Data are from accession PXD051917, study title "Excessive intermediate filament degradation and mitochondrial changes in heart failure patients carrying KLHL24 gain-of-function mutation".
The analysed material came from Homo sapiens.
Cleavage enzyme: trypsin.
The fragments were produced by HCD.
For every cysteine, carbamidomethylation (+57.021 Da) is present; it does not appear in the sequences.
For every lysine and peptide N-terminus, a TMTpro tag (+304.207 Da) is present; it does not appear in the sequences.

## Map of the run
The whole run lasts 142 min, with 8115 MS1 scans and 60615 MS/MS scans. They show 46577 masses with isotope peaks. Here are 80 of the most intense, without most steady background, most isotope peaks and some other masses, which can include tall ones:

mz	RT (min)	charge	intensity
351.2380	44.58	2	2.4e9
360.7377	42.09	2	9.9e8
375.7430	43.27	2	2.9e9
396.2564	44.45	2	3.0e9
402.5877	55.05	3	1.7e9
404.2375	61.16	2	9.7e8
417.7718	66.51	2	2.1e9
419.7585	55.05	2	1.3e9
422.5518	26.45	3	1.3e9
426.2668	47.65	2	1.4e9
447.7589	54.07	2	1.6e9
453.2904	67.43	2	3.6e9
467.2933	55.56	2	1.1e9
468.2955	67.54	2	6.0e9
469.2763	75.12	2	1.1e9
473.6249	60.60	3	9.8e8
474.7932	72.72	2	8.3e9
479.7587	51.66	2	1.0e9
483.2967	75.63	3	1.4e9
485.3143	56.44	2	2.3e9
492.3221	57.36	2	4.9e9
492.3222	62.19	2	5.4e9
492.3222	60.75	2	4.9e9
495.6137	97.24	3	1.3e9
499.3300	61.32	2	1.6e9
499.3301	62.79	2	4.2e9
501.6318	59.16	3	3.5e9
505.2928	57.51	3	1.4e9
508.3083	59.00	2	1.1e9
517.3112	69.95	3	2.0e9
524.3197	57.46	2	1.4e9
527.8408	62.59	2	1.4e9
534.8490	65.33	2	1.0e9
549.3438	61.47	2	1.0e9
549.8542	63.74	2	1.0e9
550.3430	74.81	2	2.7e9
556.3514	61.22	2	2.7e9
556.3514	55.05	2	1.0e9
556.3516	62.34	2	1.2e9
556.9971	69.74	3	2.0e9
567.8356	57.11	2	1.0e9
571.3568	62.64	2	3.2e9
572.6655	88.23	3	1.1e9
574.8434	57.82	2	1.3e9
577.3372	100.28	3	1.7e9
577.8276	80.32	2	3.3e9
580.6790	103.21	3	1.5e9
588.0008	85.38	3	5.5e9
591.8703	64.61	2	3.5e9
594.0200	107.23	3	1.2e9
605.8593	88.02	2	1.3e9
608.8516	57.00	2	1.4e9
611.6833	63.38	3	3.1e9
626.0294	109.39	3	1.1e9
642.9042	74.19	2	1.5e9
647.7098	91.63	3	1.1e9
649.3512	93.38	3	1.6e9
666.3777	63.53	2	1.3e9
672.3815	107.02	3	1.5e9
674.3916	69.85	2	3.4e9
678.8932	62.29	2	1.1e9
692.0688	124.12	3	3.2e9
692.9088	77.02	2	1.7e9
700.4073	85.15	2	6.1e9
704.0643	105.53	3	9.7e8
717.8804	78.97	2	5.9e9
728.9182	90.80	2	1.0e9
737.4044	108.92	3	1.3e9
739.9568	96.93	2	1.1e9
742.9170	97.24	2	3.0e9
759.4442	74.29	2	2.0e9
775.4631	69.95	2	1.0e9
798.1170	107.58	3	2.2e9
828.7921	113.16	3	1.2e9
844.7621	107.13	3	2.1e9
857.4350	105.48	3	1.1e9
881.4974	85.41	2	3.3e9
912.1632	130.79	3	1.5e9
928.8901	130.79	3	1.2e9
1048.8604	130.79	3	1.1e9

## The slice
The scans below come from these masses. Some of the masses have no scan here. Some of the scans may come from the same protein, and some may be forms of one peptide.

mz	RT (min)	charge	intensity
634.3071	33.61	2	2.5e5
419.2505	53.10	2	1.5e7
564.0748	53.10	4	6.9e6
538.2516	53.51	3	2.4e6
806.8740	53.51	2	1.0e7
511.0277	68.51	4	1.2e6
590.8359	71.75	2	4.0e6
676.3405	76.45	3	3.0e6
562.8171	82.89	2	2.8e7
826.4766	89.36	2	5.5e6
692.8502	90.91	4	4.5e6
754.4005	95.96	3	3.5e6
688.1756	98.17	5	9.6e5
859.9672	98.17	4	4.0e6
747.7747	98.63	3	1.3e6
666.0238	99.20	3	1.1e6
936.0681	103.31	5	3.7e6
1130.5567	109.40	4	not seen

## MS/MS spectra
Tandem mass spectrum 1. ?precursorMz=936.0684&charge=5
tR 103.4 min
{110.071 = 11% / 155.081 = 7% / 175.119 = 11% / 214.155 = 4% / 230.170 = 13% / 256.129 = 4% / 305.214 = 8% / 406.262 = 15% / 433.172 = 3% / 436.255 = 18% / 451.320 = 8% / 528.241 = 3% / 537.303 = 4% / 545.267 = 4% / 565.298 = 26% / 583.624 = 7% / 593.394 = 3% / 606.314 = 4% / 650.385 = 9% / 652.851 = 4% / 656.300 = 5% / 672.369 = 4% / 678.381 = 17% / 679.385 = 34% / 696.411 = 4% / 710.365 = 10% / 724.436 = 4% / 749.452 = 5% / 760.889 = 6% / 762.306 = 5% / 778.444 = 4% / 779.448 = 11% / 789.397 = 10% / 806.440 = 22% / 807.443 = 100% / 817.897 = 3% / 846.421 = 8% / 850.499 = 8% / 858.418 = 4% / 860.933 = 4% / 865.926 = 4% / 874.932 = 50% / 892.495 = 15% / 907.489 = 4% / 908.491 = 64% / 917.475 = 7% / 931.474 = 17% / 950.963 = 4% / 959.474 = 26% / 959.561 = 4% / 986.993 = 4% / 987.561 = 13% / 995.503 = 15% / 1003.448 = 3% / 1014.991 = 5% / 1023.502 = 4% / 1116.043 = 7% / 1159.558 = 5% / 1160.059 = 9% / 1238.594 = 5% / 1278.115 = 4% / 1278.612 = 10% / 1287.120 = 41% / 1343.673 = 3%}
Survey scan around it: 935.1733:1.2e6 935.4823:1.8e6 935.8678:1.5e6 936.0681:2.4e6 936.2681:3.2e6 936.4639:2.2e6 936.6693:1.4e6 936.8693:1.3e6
Proposed sequence: TPFVTHPGYDTGNGIQLPGTSGQQPSVGQQMIFEEHGFRR selected as M+1 - secure, 99%
Annotation:
| m/z | ion |
|---|---|
| 110.071 | imm. H |
| 155.081 | internal PG |
| 175.119 | y1+ |
| 256.129 | internal PGT |
| 305.214 | cleaved tag |
| 406.262 | b1+ |
| 433.172 | internal PGYD |
| 528.241 | internal PGTSGQ |
| 650.385 | b3+ |
| 652.851 | b9++ |
| 672.369 | y5+ |
| 710.365 | b10++ |
| 749.452 | b4+ |
| 760.889 | b11++ |
| 789.397 | b12++ |
| 817.897 | y13++ |
| 846.421 | b13++ |
| 850.499 | b5+ |
| 858.418 | y23+++ |
| 865.926 | b14-H2O++ |
| 874.932 | b14++ |
| 931.474 | b15++ |
| 950.963 | y16-NH3++ |
| 959.474 | y16++ |
| 959.561 | a6+ |
| 986.993 | b16-NH3++ |
| 987.561 | b6+ |
| 995.503 | b16++ |
| 1014.991 | y17-NH3++ |
| 1023.502 | y17++ |
| 1116.043 | y19++ |
| 1159.558 | y20++ |
| 1160.059 | y20++ isotope |
| 1238.594 | y22++ |
| 1278.115 | y23-H2O++ |
| 1278.612 | y23-NH3++ |
| 1287.120 | y23++ |
| 1343.673 | y24++ |

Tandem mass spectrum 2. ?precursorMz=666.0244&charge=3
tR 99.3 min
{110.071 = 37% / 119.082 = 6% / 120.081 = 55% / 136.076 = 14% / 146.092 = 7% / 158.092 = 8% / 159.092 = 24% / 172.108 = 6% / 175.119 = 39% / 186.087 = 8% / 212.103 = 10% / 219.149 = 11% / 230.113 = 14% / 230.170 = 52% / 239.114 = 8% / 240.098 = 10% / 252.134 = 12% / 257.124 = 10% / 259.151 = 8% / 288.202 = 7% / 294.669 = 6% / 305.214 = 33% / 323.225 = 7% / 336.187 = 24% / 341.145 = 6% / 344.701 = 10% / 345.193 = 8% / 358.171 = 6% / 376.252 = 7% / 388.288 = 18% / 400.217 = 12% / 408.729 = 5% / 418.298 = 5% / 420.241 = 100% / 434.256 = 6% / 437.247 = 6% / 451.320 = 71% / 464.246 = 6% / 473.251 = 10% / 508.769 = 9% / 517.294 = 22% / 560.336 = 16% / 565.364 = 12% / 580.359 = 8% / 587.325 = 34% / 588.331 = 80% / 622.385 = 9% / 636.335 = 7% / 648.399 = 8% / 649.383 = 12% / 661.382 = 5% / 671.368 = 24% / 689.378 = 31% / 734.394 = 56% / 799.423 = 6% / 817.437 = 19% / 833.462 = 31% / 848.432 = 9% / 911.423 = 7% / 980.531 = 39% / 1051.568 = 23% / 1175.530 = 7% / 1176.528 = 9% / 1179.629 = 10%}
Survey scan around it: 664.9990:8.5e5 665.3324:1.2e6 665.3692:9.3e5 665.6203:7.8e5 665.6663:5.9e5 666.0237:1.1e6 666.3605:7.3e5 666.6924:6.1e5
Proposed sequence: DPATQQAFVFGQNLR - secure, 99%
Annotation:
| m/z | ion |
|---|---|
| 120.081 | imm. F |
| 158.092 | y1-NH3+ |
| 175.119 | y1+ |
| 186.087 | internal GQ |
| 212.103 | internal TQ-H2O |
| 230.113 | internal TQ |
| 257.124 | internal QQ |
| 288.202 | y2+ |
| 305.214 | cleaved tag |
| 358.171 | internal TQQ |
| 420.241 | b1+ |
| 517.294 | b2+ |
| 560.336 | a3+ |
| 587.325 | y5+ |
| 588.331 | b3+ |
| 661.382 | a4+ |
| 671.368 | b4-H2O+ |
| 689.378 | b4+ |
| 734.394 | y6+ |
| 799.423 | b5-H2O+ |
| 817.437 | b5+ |
| 833.462 | y7+ |
| 980.531 | y8+ |
| 1051.568 | y9+ |
| 1179.629 | y10+ |

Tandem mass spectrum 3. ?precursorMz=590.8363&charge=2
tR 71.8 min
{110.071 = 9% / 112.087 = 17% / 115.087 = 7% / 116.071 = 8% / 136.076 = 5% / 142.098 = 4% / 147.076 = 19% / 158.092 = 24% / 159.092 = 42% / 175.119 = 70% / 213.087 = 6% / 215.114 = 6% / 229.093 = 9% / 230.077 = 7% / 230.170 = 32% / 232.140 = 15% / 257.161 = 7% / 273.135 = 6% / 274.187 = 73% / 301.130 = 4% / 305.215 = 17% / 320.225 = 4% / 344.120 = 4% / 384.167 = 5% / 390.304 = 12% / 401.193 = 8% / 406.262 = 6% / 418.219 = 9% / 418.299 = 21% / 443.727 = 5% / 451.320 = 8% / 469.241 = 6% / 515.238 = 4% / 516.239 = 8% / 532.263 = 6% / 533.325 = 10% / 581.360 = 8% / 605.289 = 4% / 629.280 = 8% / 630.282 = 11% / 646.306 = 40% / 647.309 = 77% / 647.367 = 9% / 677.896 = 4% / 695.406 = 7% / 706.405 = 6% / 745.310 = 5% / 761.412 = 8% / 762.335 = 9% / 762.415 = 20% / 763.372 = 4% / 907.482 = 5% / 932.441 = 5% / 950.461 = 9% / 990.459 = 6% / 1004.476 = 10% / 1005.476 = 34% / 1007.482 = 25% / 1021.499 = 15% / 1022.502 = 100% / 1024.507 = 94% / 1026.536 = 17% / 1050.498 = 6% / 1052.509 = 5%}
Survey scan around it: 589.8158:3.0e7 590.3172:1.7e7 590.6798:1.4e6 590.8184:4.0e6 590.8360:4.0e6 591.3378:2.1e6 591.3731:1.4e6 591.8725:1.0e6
Proposed sequence: LYNPDVR - secure, 98%
Annotation:
| m/z | ion |
|---|---|
| 112.087 | imm. R-NH3 |
| 136.076 | imm. Y |
| 158.092 | y1-NH3+ |
| 175.119 | y1+ |
| 257.161 | y2-NH3+ |
| 274.187 | y2+ |
| 305.215 | cleaved tag |
| 390.304 | a1+ |
| 418.299 | b1+ |
| 469.241 | y4-NH3+ |
| 581.360 | b2+ |
| 695.406 | b3+ |
| 763.372 | y6+ |
| 907.482 | b5+ |
Probable second peptide in the scan: LDNNWGR, 2+, precursor 589.82. Ions: y2+ 232.140, y3+ 418.219, y4+ 532.263, b2+ 533.325, y5+ 646.306, b3+ 647.367, b4+ 761.412

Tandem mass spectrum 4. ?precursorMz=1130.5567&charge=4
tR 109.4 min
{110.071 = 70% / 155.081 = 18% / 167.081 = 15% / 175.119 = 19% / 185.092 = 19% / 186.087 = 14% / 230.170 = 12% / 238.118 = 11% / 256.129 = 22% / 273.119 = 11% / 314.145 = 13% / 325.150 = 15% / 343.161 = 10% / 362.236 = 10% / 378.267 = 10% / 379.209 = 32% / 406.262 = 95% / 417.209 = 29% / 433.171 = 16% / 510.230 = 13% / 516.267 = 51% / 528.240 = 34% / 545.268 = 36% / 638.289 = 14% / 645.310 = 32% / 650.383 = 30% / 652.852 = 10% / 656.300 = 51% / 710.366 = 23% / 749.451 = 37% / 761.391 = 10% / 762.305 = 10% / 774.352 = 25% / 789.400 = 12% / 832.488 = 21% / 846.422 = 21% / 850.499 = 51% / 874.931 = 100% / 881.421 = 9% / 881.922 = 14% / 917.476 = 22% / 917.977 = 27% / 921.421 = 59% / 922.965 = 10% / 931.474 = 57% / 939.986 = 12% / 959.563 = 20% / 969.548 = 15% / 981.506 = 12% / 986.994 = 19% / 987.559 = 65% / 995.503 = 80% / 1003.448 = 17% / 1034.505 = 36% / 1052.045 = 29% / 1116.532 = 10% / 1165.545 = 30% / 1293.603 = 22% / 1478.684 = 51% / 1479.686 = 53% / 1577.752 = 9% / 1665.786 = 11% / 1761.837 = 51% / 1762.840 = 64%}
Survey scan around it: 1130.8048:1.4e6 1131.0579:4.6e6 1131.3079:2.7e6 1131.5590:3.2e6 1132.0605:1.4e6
Proposed sequence: TPFVTHPGYDTGNGIQLPGTSGQQPSVGQQMIFEEHGFR - secure, 99%
Annotation:
| m/z | ion |
|---|---|
| 110.071 | imm. H |
| 155.081 | internal PG |
| 167.081 | internal PS-H2O |
| 175.119 | y1+ |
| 185.092 | internal PS |
| 186.087 | internal GQ |
| 238.118 | internal PGT-H2O |
| 256.129 | internal PGT |
| 273.119 | internal TGN |
| 314.145 | internal GQQ |
| 343.161 | internal PGTS |
| 378.267 | a1+ |
| 379.209 | y3+ |
| 406.262 | b1+ |
| 433.171 | internal PGYD |
| 516.267 | y4+ |
| 528.240 | internal PGTSGQ |
| 645.310 | y5+ |
| 650.383 | b3+ |
| 652.852 | b9++ |
| 710.366 | b10++ |
| 749.451 | b4+ |
| 774.352 | y6+ |
| 789.400 | b12++ |
| 832.488 | b5-H2O+ |
| 846.422 | b13++ |
| 850.499 | b5+ |
| 874.931 | b14++ |
| 881.421 | y15++ |
| 881.922 | y15++ isotope |
| 921.421 | y7+ |
| 922.965 | b15-NH3++ |
| 931.474 | b15++ |
| 959.563 | a6+ |
| 969.548 | b6-H2O+ |
| 986.994 | b16-NH3++ |
| 987.559 | b6+ |
| 995.503 | b16++ |
| 1034.505 | y8+ |
| 1052.045 | b17++ |
| 1165.545 | y9+ |
| 1293.603 | y10+ |
| 1478.684 | y12+ |
| 1479.686 | y12+ isotope |
| 1577.752 | y13+ |
| 1761.837 | y15+ |
| 1762.840 | y15+ isotope |

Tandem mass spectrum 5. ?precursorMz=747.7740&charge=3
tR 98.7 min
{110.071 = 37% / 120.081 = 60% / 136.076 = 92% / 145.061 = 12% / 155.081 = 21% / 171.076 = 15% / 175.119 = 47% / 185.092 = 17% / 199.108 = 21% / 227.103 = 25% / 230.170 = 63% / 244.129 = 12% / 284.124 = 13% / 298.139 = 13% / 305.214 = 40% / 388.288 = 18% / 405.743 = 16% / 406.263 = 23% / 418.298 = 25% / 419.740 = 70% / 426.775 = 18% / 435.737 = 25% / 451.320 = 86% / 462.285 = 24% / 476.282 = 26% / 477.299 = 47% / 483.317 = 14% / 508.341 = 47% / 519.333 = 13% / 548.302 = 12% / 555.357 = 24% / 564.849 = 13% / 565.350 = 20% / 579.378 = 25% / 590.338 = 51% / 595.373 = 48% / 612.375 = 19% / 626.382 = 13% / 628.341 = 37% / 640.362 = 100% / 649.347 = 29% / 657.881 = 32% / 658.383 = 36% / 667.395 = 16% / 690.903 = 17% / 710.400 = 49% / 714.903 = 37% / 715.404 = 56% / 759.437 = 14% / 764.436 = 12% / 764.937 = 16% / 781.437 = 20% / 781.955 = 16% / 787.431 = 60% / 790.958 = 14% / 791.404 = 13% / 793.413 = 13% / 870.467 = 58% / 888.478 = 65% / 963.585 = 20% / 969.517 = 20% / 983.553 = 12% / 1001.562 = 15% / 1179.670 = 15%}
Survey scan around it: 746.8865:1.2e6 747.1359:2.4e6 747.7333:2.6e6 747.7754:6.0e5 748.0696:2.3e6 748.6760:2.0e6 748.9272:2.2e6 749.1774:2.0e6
Proposed sequence: LHGPEILDVPSTVQK - secure, 99%
Annotation:
| m/z | ion |
|---|---|
| 110.071 | imm. H |
| 284.124 | internal GPE |
| 305.214 | cleaved tag |
| 418.298 | b1+ |
| 419.740 | b5++ |
| 451.320 | y1+ |
| 476.282 | b6++ |
| 555.357 | b2+ |
| 579.378 | y2+ |
| 590.338 | b8++ |
| 612.375 | b3+ |
| 963.585 | y6+ |
| 1179.670 | b8+ |

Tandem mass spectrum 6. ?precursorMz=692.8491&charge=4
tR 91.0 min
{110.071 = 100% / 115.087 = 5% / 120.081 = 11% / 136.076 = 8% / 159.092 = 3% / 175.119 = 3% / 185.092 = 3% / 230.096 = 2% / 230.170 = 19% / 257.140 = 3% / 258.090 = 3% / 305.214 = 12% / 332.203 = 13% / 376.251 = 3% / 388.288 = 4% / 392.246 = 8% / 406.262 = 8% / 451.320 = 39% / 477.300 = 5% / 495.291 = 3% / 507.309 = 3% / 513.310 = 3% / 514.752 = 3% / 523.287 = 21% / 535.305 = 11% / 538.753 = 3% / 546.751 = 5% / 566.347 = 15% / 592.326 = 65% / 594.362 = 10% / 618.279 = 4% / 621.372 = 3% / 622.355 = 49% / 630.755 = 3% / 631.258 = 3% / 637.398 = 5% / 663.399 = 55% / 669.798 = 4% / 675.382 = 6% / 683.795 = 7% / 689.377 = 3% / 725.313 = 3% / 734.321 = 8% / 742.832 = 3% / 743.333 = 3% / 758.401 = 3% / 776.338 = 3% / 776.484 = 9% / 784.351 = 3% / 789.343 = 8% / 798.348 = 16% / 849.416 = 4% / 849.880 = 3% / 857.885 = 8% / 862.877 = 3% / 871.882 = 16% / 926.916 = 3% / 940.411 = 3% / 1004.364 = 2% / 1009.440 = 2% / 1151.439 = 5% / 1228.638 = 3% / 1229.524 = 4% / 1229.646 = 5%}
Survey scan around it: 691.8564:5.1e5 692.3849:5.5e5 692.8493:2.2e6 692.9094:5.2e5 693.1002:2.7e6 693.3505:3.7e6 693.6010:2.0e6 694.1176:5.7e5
Proposed sequence: TADPCCYGHTQFHLLPDK - secure, 99%
Annotation:
| m/z | ion |
|---|---|
| 110.071 | imm. H |
| 120.081 | imm. F |
| 136.076 | imm. Y |
| 230.096 | internal PC-CO |
| 258.090 | internal PC |
| 305.214 | cleaved tag |
| 332.203 | y3++ |
| 406.262 | b1+ |
| 451.320 | y1+ |
| 477.300 | b2+ |
| 566.347 | y2+ |
| 592.326 | b3+ |
| 663.399 | y3+ |
| 683.795 | b9++ |
| 689.377 | b4+ |
| 725.313 | b10-H2O++ |
| 734.321 | b10++ |
| 776.484 | y4+ |
| 789.343 | b11-H2O++ |
| 798.348 | b11++ |
| 849.416 | b5+ |
| 862.877 | b12-H2O++ |
| 871.882 | b12++ |
| 940.411 | b13++ |
| 1009.440 | b6+ |
| 1229.524 | b8+ |

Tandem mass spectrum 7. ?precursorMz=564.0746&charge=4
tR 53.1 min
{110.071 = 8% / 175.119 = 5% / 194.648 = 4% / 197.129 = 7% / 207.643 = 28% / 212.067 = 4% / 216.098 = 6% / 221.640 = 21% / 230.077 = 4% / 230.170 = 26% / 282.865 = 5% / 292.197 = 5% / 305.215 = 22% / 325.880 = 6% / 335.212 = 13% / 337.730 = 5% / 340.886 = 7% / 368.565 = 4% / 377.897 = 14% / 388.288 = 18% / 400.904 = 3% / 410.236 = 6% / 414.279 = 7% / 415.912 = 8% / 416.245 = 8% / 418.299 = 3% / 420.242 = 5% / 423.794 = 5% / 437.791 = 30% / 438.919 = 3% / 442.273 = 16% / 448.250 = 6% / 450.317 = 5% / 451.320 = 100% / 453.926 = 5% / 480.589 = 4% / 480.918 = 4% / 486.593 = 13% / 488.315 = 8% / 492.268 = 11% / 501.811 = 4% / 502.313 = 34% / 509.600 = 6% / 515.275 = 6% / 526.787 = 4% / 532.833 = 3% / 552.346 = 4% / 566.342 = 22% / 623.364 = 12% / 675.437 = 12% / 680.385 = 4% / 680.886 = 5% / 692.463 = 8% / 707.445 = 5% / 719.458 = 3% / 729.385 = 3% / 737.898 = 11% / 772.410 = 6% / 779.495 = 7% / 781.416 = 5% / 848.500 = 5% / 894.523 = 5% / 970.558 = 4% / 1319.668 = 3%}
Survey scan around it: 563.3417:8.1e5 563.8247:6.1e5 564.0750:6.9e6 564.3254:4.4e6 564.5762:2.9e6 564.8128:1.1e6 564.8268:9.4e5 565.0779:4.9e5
Proposed sequence: HKEQNNDSQLK - secure, 99%
Annotation:
| m/z | ion |
|---|---|
| 110.071 | imm. H |
| 216.098 | internal SQ |
| 221.640 | b1++ |
| 230.077 | internal ND |
| 292.197 | b2+++ |
| 305.215 | cleaved tag |
| 335.212 | b3+++ |
| 377.897 | b4+++ |
| 414.279 | a1+ |
| 415.912 | b5+++ |
| 416.245 | b5+++ isotope |
| 437.791 | b2++ |
| 442.273 | b1+ |
| 451.320 | y1+ |
| 453.926 | b6+++ |
| 492.268 | b7+++ |
| 502.313 | b3++ |
| 566.342 | b4++ |
| 623.364 | b5++ |
| 675.437 | y3-NH3+ |
| 680.385 | b6++ |
| 680.886 | b6++ isotope |
| 692.463 | y3+ |
| 729.385 | b7-NH3++ |
| 737.898 | b7++ |
| 772.410 | b8-H2O++ |
| 779.495 | y4+ |
| 781.416 | b8++ |
| 894.523 | y5+ |

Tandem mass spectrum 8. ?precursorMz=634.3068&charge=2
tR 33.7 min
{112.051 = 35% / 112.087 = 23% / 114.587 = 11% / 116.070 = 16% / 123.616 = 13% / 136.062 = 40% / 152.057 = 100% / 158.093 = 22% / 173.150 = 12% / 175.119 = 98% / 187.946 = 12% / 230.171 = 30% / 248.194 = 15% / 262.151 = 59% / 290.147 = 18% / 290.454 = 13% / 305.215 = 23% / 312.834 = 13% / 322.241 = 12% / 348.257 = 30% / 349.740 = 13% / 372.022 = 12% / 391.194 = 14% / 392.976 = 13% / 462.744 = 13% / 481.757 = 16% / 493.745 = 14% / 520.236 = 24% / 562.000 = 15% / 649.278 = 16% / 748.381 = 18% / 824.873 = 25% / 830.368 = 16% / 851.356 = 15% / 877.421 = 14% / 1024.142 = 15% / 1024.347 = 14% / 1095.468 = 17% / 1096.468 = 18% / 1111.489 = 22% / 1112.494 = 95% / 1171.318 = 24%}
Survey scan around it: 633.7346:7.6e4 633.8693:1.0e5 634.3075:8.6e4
Proposed sequence: NAEEEESR - secure, 99%
Annotation:
| m/z | ion |
|---|---|
| 112.087 | imm. R-NH3 |
| 158.093 | y1-NH3+ |
| 175.119 | y1+ |
| 262.151 | y2+ |
| 305.215 | cleaved tag |
| 391.194 | y3+ |
| 520.236 | y4+ |
| 649.278 | y5+ |
| 748.381 | b4+ |
| 877.421 | b5+ |

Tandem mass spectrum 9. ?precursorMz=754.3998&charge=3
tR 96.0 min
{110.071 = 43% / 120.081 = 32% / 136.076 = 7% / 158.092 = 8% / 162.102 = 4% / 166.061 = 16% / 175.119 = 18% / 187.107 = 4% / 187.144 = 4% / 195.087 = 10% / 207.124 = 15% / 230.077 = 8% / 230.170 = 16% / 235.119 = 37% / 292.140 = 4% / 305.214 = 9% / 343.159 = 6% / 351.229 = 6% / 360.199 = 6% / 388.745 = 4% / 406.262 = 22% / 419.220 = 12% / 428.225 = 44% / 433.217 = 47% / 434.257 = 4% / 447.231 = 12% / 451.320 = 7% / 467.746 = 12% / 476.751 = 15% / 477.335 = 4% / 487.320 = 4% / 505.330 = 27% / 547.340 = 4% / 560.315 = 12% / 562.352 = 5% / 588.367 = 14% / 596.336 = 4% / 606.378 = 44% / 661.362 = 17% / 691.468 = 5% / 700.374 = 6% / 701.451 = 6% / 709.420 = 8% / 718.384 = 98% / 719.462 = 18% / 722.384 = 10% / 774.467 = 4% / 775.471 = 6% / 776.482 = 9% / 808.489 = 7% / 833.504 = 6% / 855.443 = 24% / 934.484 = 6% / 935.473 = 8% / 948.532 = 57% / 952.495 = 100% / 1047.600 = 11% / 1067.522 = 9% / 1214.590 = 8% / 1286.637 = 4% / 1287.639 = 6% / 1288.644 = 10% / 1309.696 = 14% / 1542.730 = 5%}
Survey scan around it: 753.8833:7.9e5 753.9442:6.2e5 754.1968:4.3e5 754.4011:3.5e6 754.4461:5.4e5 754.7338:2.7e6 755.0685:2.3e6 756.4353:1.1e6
Proposed sequence: TVTLGGDVFDPHGTLSGGAR - secure, 99%
Annotation:
| m/z | ion |
|---|---|
| 110.071 | imm. H |
| 120.081 | imm. F |
| 158.092 | y1-NH3+ |
| 175.119 | y1+ |
| 195.087 | internal HG |
| 207.124 | internal PH-CO |
| 230.077 | internal GGD |
| 235.119 | internal PH |
| 292.140 | internal PHG |
| 305.214 | cleaved tag |
| 343.159 | internal LGGD |
| 360.199 | y4+ |
| 406.262 | b1+ |
| 419.220 | y9-H2O++ |
| 428.225 | y9++ |
| 447.231 | y5+ |
| 467.746 | y10-H2O++ |
| 476.751 | y10++ |
| 477.335 | a2+ |
| 487.320 | b2-H2O+ |
| 505.330 | b2+ |
| 560.315 | y6+ |
| 588.367 | b3-H2O+ |
| 606.378 | b3+ |
| 661.362 | y7+ |
| 691.468 | a4+ |
| 700.374 | y8-H2O+ |
| 701.451 | b4-H2O+ |
| 718.384 | y8+ |
| 719.462 | b4+ |
| 776.482 | b5+ |
| 833.504 | b6+ |
| 855.443 | y9+ |
| 934.484 | y10-H2O+ |
| 935.473 | y10-NH3+ |
| 948.532 | b7+ |
| 952.495 | y10+ |
| 1047.600 | b8+ |
| 1067.522 | y11+ |
| 1214.590 | y12+ |
| 1309.696 | b10+ |
| 1542.730 | y16+ |

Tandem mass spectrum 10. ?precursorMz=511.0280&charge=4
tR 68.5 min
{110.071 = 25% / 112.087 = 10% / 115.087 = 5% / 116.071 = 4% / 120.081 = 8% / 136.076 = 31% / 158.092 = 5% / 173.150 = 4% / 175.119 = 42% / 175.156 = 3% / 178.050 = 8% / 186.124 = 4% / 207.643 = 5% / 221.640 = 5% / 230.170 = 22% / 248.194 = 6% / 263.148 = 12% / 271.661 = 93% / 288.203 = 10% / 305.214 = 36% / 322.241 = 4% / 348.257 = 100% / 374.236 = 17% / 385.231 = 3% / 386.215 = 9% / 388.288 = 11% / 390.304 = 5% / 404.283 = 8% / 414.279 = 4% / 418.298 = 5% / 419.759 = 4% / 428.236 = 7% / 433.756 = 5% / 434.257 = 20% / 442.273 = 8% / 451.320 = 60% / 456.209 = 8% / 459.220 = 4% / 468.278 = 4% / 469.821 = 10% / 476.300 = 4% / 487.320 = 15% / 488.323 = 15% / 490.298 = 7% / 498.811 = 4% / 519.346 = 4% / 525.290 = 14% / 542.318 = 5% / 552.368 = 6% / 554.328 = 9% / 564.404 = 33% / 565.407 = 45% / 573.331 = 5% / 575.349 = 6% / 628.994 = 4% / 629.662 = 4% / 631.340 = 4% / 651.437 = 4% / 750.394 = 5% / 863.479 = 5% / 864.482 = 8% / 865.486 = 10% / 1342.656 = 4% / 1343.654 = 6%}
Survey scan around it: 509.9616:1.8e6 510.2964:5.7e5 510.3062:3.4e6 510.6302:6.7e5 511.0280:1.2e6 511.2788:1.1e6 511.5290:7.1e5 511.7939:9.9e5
Proposed sequence: REYLLQYNDPNRR - probable, 90%
Annotation:
| m/z | ion |
|---|---|
| 112.087 | imm. R-NH3 |
| 136.076 | imm. Y |
| 158.092 | y1-NH3+ |
| 175.119 | y1+ |
| 263.148 | y4-NH3++ |
| 271.661 | y4++ |
| 305.214 | cleaved tag |
| 428.236 | y3-NH3+ |
| 433.756 | b4++ |
| 459.220 | y7-NH3++ |
| 490.298 | b5++ |
| 525.290 | y4-NH3+ |
| 542.318 | y4+ |
| 554.328 | b6++ |
| 573.331 | b2-NH3+ |
| 750.394 | b9++ |

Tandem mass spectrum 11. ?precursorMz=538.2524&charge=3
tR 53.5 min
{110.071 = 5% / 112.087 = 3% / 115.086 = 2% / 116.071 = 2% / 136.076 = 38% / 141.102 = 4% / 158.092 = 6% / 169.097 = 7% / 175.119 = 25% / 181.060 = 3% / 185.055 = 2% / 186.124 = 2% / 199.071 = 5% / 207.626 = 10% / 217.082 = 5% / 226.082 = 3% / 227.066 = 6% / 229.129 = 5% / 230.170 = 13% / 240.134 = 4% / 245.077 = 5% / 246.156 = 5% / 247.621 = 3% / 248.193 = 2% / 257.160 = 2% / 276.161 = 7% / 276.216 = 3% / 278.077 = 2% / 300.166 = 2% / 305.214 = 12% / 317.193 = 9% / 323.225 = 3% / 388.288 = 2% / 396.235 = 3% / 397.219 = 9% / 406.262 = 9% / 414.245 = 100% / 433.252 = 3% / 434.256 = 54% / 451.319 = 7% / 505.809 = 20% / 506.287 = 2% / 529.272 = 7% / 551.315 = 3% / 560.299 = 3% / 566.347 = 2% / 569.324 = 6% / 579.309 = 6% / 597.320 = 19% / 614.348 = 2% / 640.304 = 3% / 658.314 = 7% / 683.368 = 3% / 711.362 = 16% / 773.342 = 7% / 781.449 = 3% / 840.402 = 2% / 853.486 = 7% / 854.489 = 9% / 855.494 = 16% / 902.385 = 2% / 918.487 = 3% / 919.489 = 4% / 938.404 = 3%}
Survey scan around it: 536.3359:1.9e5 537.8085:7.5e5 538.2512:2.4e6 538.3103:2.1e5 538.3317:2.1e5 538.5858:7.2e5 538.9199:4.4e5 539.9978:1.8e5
Proposed sequence: EYNEDEDPAAR - secure, 99%
Annotation:
| m/z | ion |
|---|---|
| 112.087 | imm. R-NH3 |
| 136.076 | imm. Y |
| 141.102 | internal PA-CO |
| 158.092 | y1-NH3+ |
| 169.097 | internal PA |
| 175.119 | y1+ |
| 207.626 | y4++ |
| 217.082 | internal ED-CO |
| 227.066 | internal ED-H2O |
| 229.129 | y2-NH3+ |
| 240.134 | internal PAA |
| 245.077 | internal ED |
| 246.156 | y2+ |
| 300.166 | y3-NH3+ |
| 305.214 | cleaved tag |
| 317.193 | y3+ |
| 396.235 | y4-H2O+ |
| 397.219 | y4-NH3+ |
| 406.262 | a1+ |
| 414.245 | y4+ |
| 434.256 | b1+ |
| 529.272 | y5+ |
| 569.324 | a2+ |
| 579.309 | b2-H2O+ |
| 597.320 | b2+ |
| 640.304 | y6-H2O+ |
| 658.314 | y6+ |
| 683.368 | a3+ |
| 711.362 | b3+ |
| 773.342 | y7+ |
| 840.402 | b4+ |
| 902.385 | y8+ |
| 938.404 | b5-NH3+ |

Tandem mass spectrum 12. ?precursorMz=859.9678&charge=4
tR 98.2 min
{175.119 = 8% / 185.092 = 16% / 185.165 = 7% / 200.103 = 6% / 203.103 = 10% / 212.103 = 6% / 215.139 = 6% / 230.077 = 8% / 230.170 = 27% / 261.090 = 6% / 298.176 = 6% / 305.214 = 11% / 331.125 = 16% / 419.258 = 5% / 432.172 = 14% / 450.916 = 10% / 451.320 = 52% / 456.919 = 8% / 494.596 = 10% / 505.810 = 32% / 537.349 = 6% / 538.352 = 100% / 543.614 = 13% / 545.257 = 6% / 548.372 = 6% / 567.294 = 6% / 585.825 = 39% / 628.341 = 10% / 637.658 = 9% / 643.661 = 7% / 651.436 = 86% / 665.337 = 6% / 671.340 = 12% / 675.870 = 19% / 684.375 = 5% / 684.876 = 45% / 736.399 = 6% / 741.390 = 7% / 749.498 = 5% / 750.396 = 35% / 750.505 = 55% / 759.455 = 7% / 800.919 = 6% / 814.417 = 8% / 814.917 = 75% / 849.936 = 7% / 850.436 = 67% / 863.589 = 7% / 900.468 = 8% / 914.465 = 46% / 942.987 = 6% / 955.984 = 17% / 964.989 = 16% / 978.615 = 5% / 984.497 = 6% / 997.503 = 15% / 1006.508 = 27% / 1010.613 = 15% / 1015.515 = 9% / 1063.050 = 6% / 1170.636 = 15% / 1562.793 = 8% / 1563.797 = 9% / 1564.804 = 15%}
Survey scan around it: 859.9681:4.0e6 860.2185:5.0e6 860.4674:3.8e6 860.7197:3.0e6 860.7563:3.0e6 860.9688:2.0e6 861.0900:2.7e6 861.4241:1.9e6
Proposed sequence: SKADCPTMEAQTTLTTNDIVISK - secure, 99%
Annotation:
| m/z | ion |
|---|---|
| 185.092 | internal TT-H2O |
| 200.103 | internal AQ |
| 203.103 | internal TT |
| 215.139 | internal TL |
| 230.077 | internal ND |
| 261.090 | internal ME |
| 305.214 | cleaved tag |
| 331.125 | internal TND |
| 432.172 | internal TTND |
| 451.320 | y1+ |
| 505.810 | b4++ |
| 538.352 | y2+ |
| 585.825 | b5++ |
| 651.436 | y3+ |
| 675.870 | b7-H2O++ |
| 684.876 | b7++ |
| 741.390 | b8-H2O++ |
| 750.396 | b8++ |
| 750.505 | y4+ |
| 814.917 | b9++ |
| 850.436 | b10++ |
| 863.589 | y5+ |
| 914.465 | b11++ |
| 955.984 | b12-H2O++ |
| 964.989 | b12++ |
| 978.615 | y6+ |
| 1006.508 | b13-H2O++ |
| 1010.613 | b4+ |
| 1015.515 | b13++ |
| 1063.050 | b14-H2O++ |
| 1170.636 | b5+ |

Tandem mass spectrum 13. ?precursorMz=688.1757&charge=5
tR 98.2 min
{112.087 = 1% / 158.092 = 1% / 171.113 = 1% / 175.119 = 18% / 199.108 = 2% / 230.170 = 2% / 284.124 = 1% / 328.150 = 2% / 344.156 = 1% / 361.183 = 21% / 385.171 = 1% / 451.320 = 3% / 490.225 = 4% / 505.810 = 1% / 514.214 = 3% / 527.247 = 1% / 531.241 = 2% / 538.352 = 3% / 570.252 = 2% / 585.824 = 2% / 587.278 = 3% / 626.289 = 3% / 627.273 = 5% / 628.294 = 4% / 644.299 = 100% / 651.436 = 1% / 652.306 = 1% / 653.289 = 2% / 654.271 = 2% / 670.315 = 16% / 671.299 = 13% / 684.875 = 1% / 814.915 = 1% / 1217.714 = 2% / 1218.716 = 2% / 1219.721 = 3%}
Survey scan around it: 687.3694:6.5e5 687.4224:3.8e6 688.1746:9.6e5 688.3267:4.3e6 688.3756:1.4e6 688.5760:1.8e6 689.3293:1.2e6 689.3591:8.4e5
Same neutral mass as scan 12, at another charge and at about the same time. Recurring here: scan 12's b4++, b5++, b7++, b9++, y1+, y2+ and y3+.
Proposed sequence: SKADCPTMEAQTTLTTNDIVISK - probable, 90%
Annotation:
| m/z | ion |
|---|---|
| 451.320 | y1+ |
| 505.810 | b4++ |
| 538.352 | y2+ |
| 585.824 | b5++ |
| 651.436 | y3+ |
| 684.875 | b7++ |
| 814.915 | b9++ |

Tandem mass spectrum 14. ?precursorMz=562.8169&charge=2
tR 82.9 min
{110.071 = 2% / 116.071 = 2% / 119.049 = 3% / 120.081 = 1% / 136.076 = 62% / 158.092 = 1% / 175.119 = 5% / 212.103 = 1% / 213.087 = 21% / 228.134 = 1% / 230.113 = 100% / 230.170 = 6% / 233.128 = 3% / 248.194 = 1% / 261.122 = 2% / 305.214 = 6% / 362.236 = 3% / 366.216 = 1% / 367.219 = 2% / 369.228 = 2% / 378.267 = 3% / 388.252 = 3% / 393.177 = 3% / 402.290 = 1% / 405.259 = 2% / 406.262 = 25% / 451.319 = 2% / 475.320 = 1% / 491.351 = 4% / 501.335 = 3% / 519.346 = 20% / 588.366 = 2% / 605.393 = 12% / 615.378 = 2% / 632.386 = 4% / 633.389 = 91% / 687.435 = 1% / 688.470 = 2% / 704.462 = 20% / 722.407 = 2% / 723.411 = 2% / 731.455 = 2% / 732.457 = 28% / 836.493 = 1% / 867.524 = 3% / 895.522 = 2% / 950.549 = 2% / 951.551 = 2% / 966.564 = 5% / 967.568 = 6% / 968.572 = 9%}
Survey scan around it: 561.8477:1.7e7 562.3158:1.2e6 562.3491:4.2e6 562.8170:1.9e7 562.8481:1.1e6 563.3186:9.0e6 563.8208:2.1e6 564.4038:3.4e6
Proposed sequence: TINVYPN - probable, 95%
Annotation:
| m/z | ion |
|---|---|
| 136.076 | imm. Y |
| 212.103 | y2-H2O+ |
| 213.087 | y2-NH3+ |
| 228.134 | internal IN |
| 230.113 | y2+ |
| 233.128 | internal YP-CO |
| 261.122 | internal YP |
| 305.214 | cleaved tag |
| 378.267 | a1+ |
| 393.177 | y3+ |
| 406.262 | b1+ |
| 491.351 | a2+ |
| 501.335 | b2-H2O+ |
| 519.346 | b2+ |
| 605.393 | a3+ |
| 615.378 | b3-H2O+ |
| 633.389 | b3+ |
| 704.462 | a4+ |
| 732.457 | b4+ |
| 867.524 | a5+ |
| 895.522 | b5+ |

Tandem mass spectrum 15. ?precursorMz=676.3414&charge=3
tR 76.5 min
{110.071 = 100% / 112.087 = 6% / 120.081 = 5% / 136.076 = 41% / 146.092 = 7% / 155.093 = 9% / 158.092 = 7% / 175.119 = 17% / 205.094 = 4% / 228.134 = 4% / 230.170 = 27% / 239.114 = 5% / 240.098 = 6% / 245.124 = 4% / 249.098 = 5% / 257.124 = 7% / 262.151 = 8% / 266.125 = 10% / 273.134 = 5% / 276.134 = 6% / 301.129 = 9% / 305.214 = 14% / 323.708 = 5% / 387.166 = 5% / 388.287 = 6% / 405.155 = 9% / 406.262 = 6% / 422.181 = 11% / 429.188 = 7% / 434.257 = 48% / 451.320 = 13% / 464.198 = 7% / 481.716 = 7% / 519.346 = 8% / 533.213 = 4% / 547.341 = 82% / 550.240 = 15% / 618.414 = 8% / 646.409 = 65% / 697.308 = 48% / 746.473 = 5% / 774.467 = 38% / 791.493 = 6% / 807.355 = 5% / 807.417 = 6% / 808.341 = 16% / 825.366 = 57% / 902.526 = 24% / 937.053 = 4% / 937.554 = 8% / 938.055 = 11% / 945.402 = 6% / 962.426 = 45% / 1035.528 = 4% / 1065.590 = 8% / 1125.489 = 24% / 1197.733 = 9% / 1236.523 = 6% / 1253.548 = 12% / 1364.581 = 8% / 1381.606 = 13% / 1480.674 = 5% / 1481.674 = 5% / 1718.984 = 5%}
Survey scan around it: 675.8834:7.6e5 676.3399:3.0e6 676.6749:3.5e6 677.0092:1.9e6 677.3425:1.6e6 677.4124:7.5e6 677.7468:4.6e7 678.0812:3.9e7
Proposed sequence: ELVQQYHQFQCSR - secure, 99%
Annotation:
| m/z | ion |
|---|---|
| 110.071 | imm. H |
| 112.087 | imm. R-NH3 |
| 120.081 | imm. F |
| 136.076 | imm. Y |
| 158.092 | y1-NH3+ |
| 175.119 | y1+ |
| 228.134 | internal VQ |
| 245.124 | y2-NH3+ |
| 257.124 | internal QQ |
| 262.151 | y2+ |
| 266.125 | internal HQ |
| 273.134 | internal YH-CO |
| 276.134 | internal QF |
| 301.129 | internal YH |
| 305.214 | cleaved tag |
| 405.155 | y3-NH3+ |
| 406.262 | a1+ |
| 422.181 | y3+ |
| 429.188 | internal QYH |
| 434.257 | b1+ |
| 481.716 | y7++ |
| 519.346 | a2+ |
| 533.213 | y4-NH3+ |
| 547.341 | b2+ |
| 550.240 | y4+ |
| 618.414 | a3+ |
| 646.409 | b3+ |
| 697.308 | y5+ |
| 746.473 | a4+ |
| 774.467 | b4+ |
| 807.355 | y6-H2O+ |
| 808.341 | y6-NH3+ |
| 825.366 | y6+ |
| 902.526 | b5+ |
| 945.402 | y7-NH3+ |
| 962.426 | y7+ |
| 1065.590 | b6+ |
| 1125.489 | y8+ |
| 1236.523 | y9-NH3+ |
| 1253.548 | y9+ |
| 1364.581 | y10-NH3+ |
| 1381.606 | y10+ |
| 1480.674 | y11+ |
| 1481.674 | y11+ isotope |

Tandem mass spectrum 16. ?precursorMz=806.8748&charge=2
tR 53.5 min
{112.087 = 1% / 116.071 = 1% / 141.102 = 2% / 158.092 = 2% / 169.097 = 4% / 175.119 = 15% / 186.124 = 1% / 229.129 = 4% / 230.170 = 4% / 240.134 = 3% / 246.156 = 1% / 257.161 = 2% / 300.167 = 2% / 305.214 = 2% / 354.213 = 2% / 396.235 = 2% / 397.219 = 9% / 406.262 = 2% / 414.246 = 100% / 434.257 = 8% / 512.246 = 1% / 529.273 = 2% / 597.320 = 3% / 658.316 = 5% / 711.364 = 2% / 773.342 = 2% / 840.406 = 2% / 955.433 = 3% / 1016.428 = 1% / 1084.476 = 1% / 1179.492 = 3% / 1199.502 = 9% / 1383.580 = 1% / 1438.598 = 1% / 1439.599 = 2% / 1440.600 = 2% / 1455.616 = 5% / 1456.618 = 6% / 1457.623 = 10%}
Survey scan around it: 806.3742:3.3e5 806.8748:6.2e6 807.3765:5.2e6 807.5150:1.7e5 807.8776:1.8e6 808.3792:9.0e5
Same neutral mass as scan 11, at another charge and at about the same time. Shared peaks include scan 11's b3+, b4+, y1+, y2+, y4+, y5+, y6+ and y7+.
Proposed sequence: EYNEDEDPAAR - secure, 99%
Annotation:
| m/z | ion |
|---|---|
| 112.087 | imm. R-NH3 |
| 141.102 | internal PA-CO |
| 158.092 | y1-NH3+ |
| 169.097 | internal PA |
| 175.119 | y1+ |
| 229.129 | y2-NH3+ |
| 240.134 | internal PAA |
| 246.156 | y2+ |
| 300.167 | y3-NH3+ |
| 305.214 | cleaved tag |
| 396.235 | y4-H2O+ |
| 397.219 | y4-NH3+ |
| 406.262 | a1+ |
| 414.246 | y4+ |
| 434.257 | b1+ |
| 512.246 | y5-NH3+ |
| 529.273 | y5+ |
| 597.320 | b2+ |
| 658.316 | y6+ |
| 711.364 | b3+ |
| 773.342 | y7+ |
| 840.406 | b4+ |
| 955.433 | b5+ |
| 1016.428 | y9+ |
| 1084.476 | b6+ |
| 1179.492 | y10+ |
| 1199.502 | b7+ |

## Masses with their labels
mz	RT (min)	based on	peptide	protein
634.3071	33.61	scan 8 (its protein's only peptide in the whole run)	NAEEEESR	ALMS1 (rests on one peptide)
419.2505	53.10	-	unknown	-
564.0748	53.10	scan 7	HKEQNNDSQLK	SMC2
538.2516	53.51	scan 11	EYNEDEDPAAR	IK
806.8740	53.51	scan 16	EYNEDEDPAAR	IK
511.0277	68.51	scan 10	REYLLQYNDPNRR	NDUFB4
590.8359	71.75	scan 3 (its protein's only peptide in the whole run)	LYNPDVR	ADAMTS9 (rests on one peptide)
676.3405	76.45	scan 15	ELVQQYHQFQCSR	BABAM2
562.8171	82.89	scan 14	TINVYPN	NDUFB4
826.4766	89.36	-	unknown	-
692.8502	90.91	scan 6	TADPCCYGHTQFHLLPDK	MRPS30
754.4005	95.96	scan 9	TVTLGGDVFDPHGTLSGGAR	SMC2
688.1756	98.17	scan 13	SKADCPTMEAQTTLTTNDIVISK	IK
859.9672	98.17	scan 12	SKADCPTMEAQTTLTTNDIVISK	IK
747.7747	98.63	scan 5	LHGPEILDVPSTVQK	FN1
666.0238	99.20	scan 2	DPATQQAFVFGQNLR	RANBP3
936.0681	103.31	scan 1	TPFVTHPGYDTGNGIQLPGTSGQQPSVGQQMIFEEHGFRR selected as M+1	FN1
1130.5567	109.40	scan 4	TPFVTHPGYDTGNGIQLPGTSGQQPSVGQQMIFEEHGFR	FN1

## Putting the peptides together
- Scans 1, 4 and 5: 3 peptides of Fibronectin (FN1, P02751). These scans cover residues 2096-2150 of its 2477 residues.
- Scans 7 and 9: 2 peptides of Structural maintenance of chromosomes protein 2 (SMC2, O95347). These scans cover residues 649-668 and 899-909 of its 1197 residues.
- Scans 10 and 14: 2 peptides of NADH dehydrogenase [ubiquinone] 1 beta subcomplex subunit 4 (NDUFB4, O95168). These scans cover residues 45-57 and 73-79 of its 129 residues.
- Scans 11, 12, 13 and 16: 2 peptides of Protein Red (IK, Q13123). These scans cover residues 63-73 and 259-281 of its 557 residues.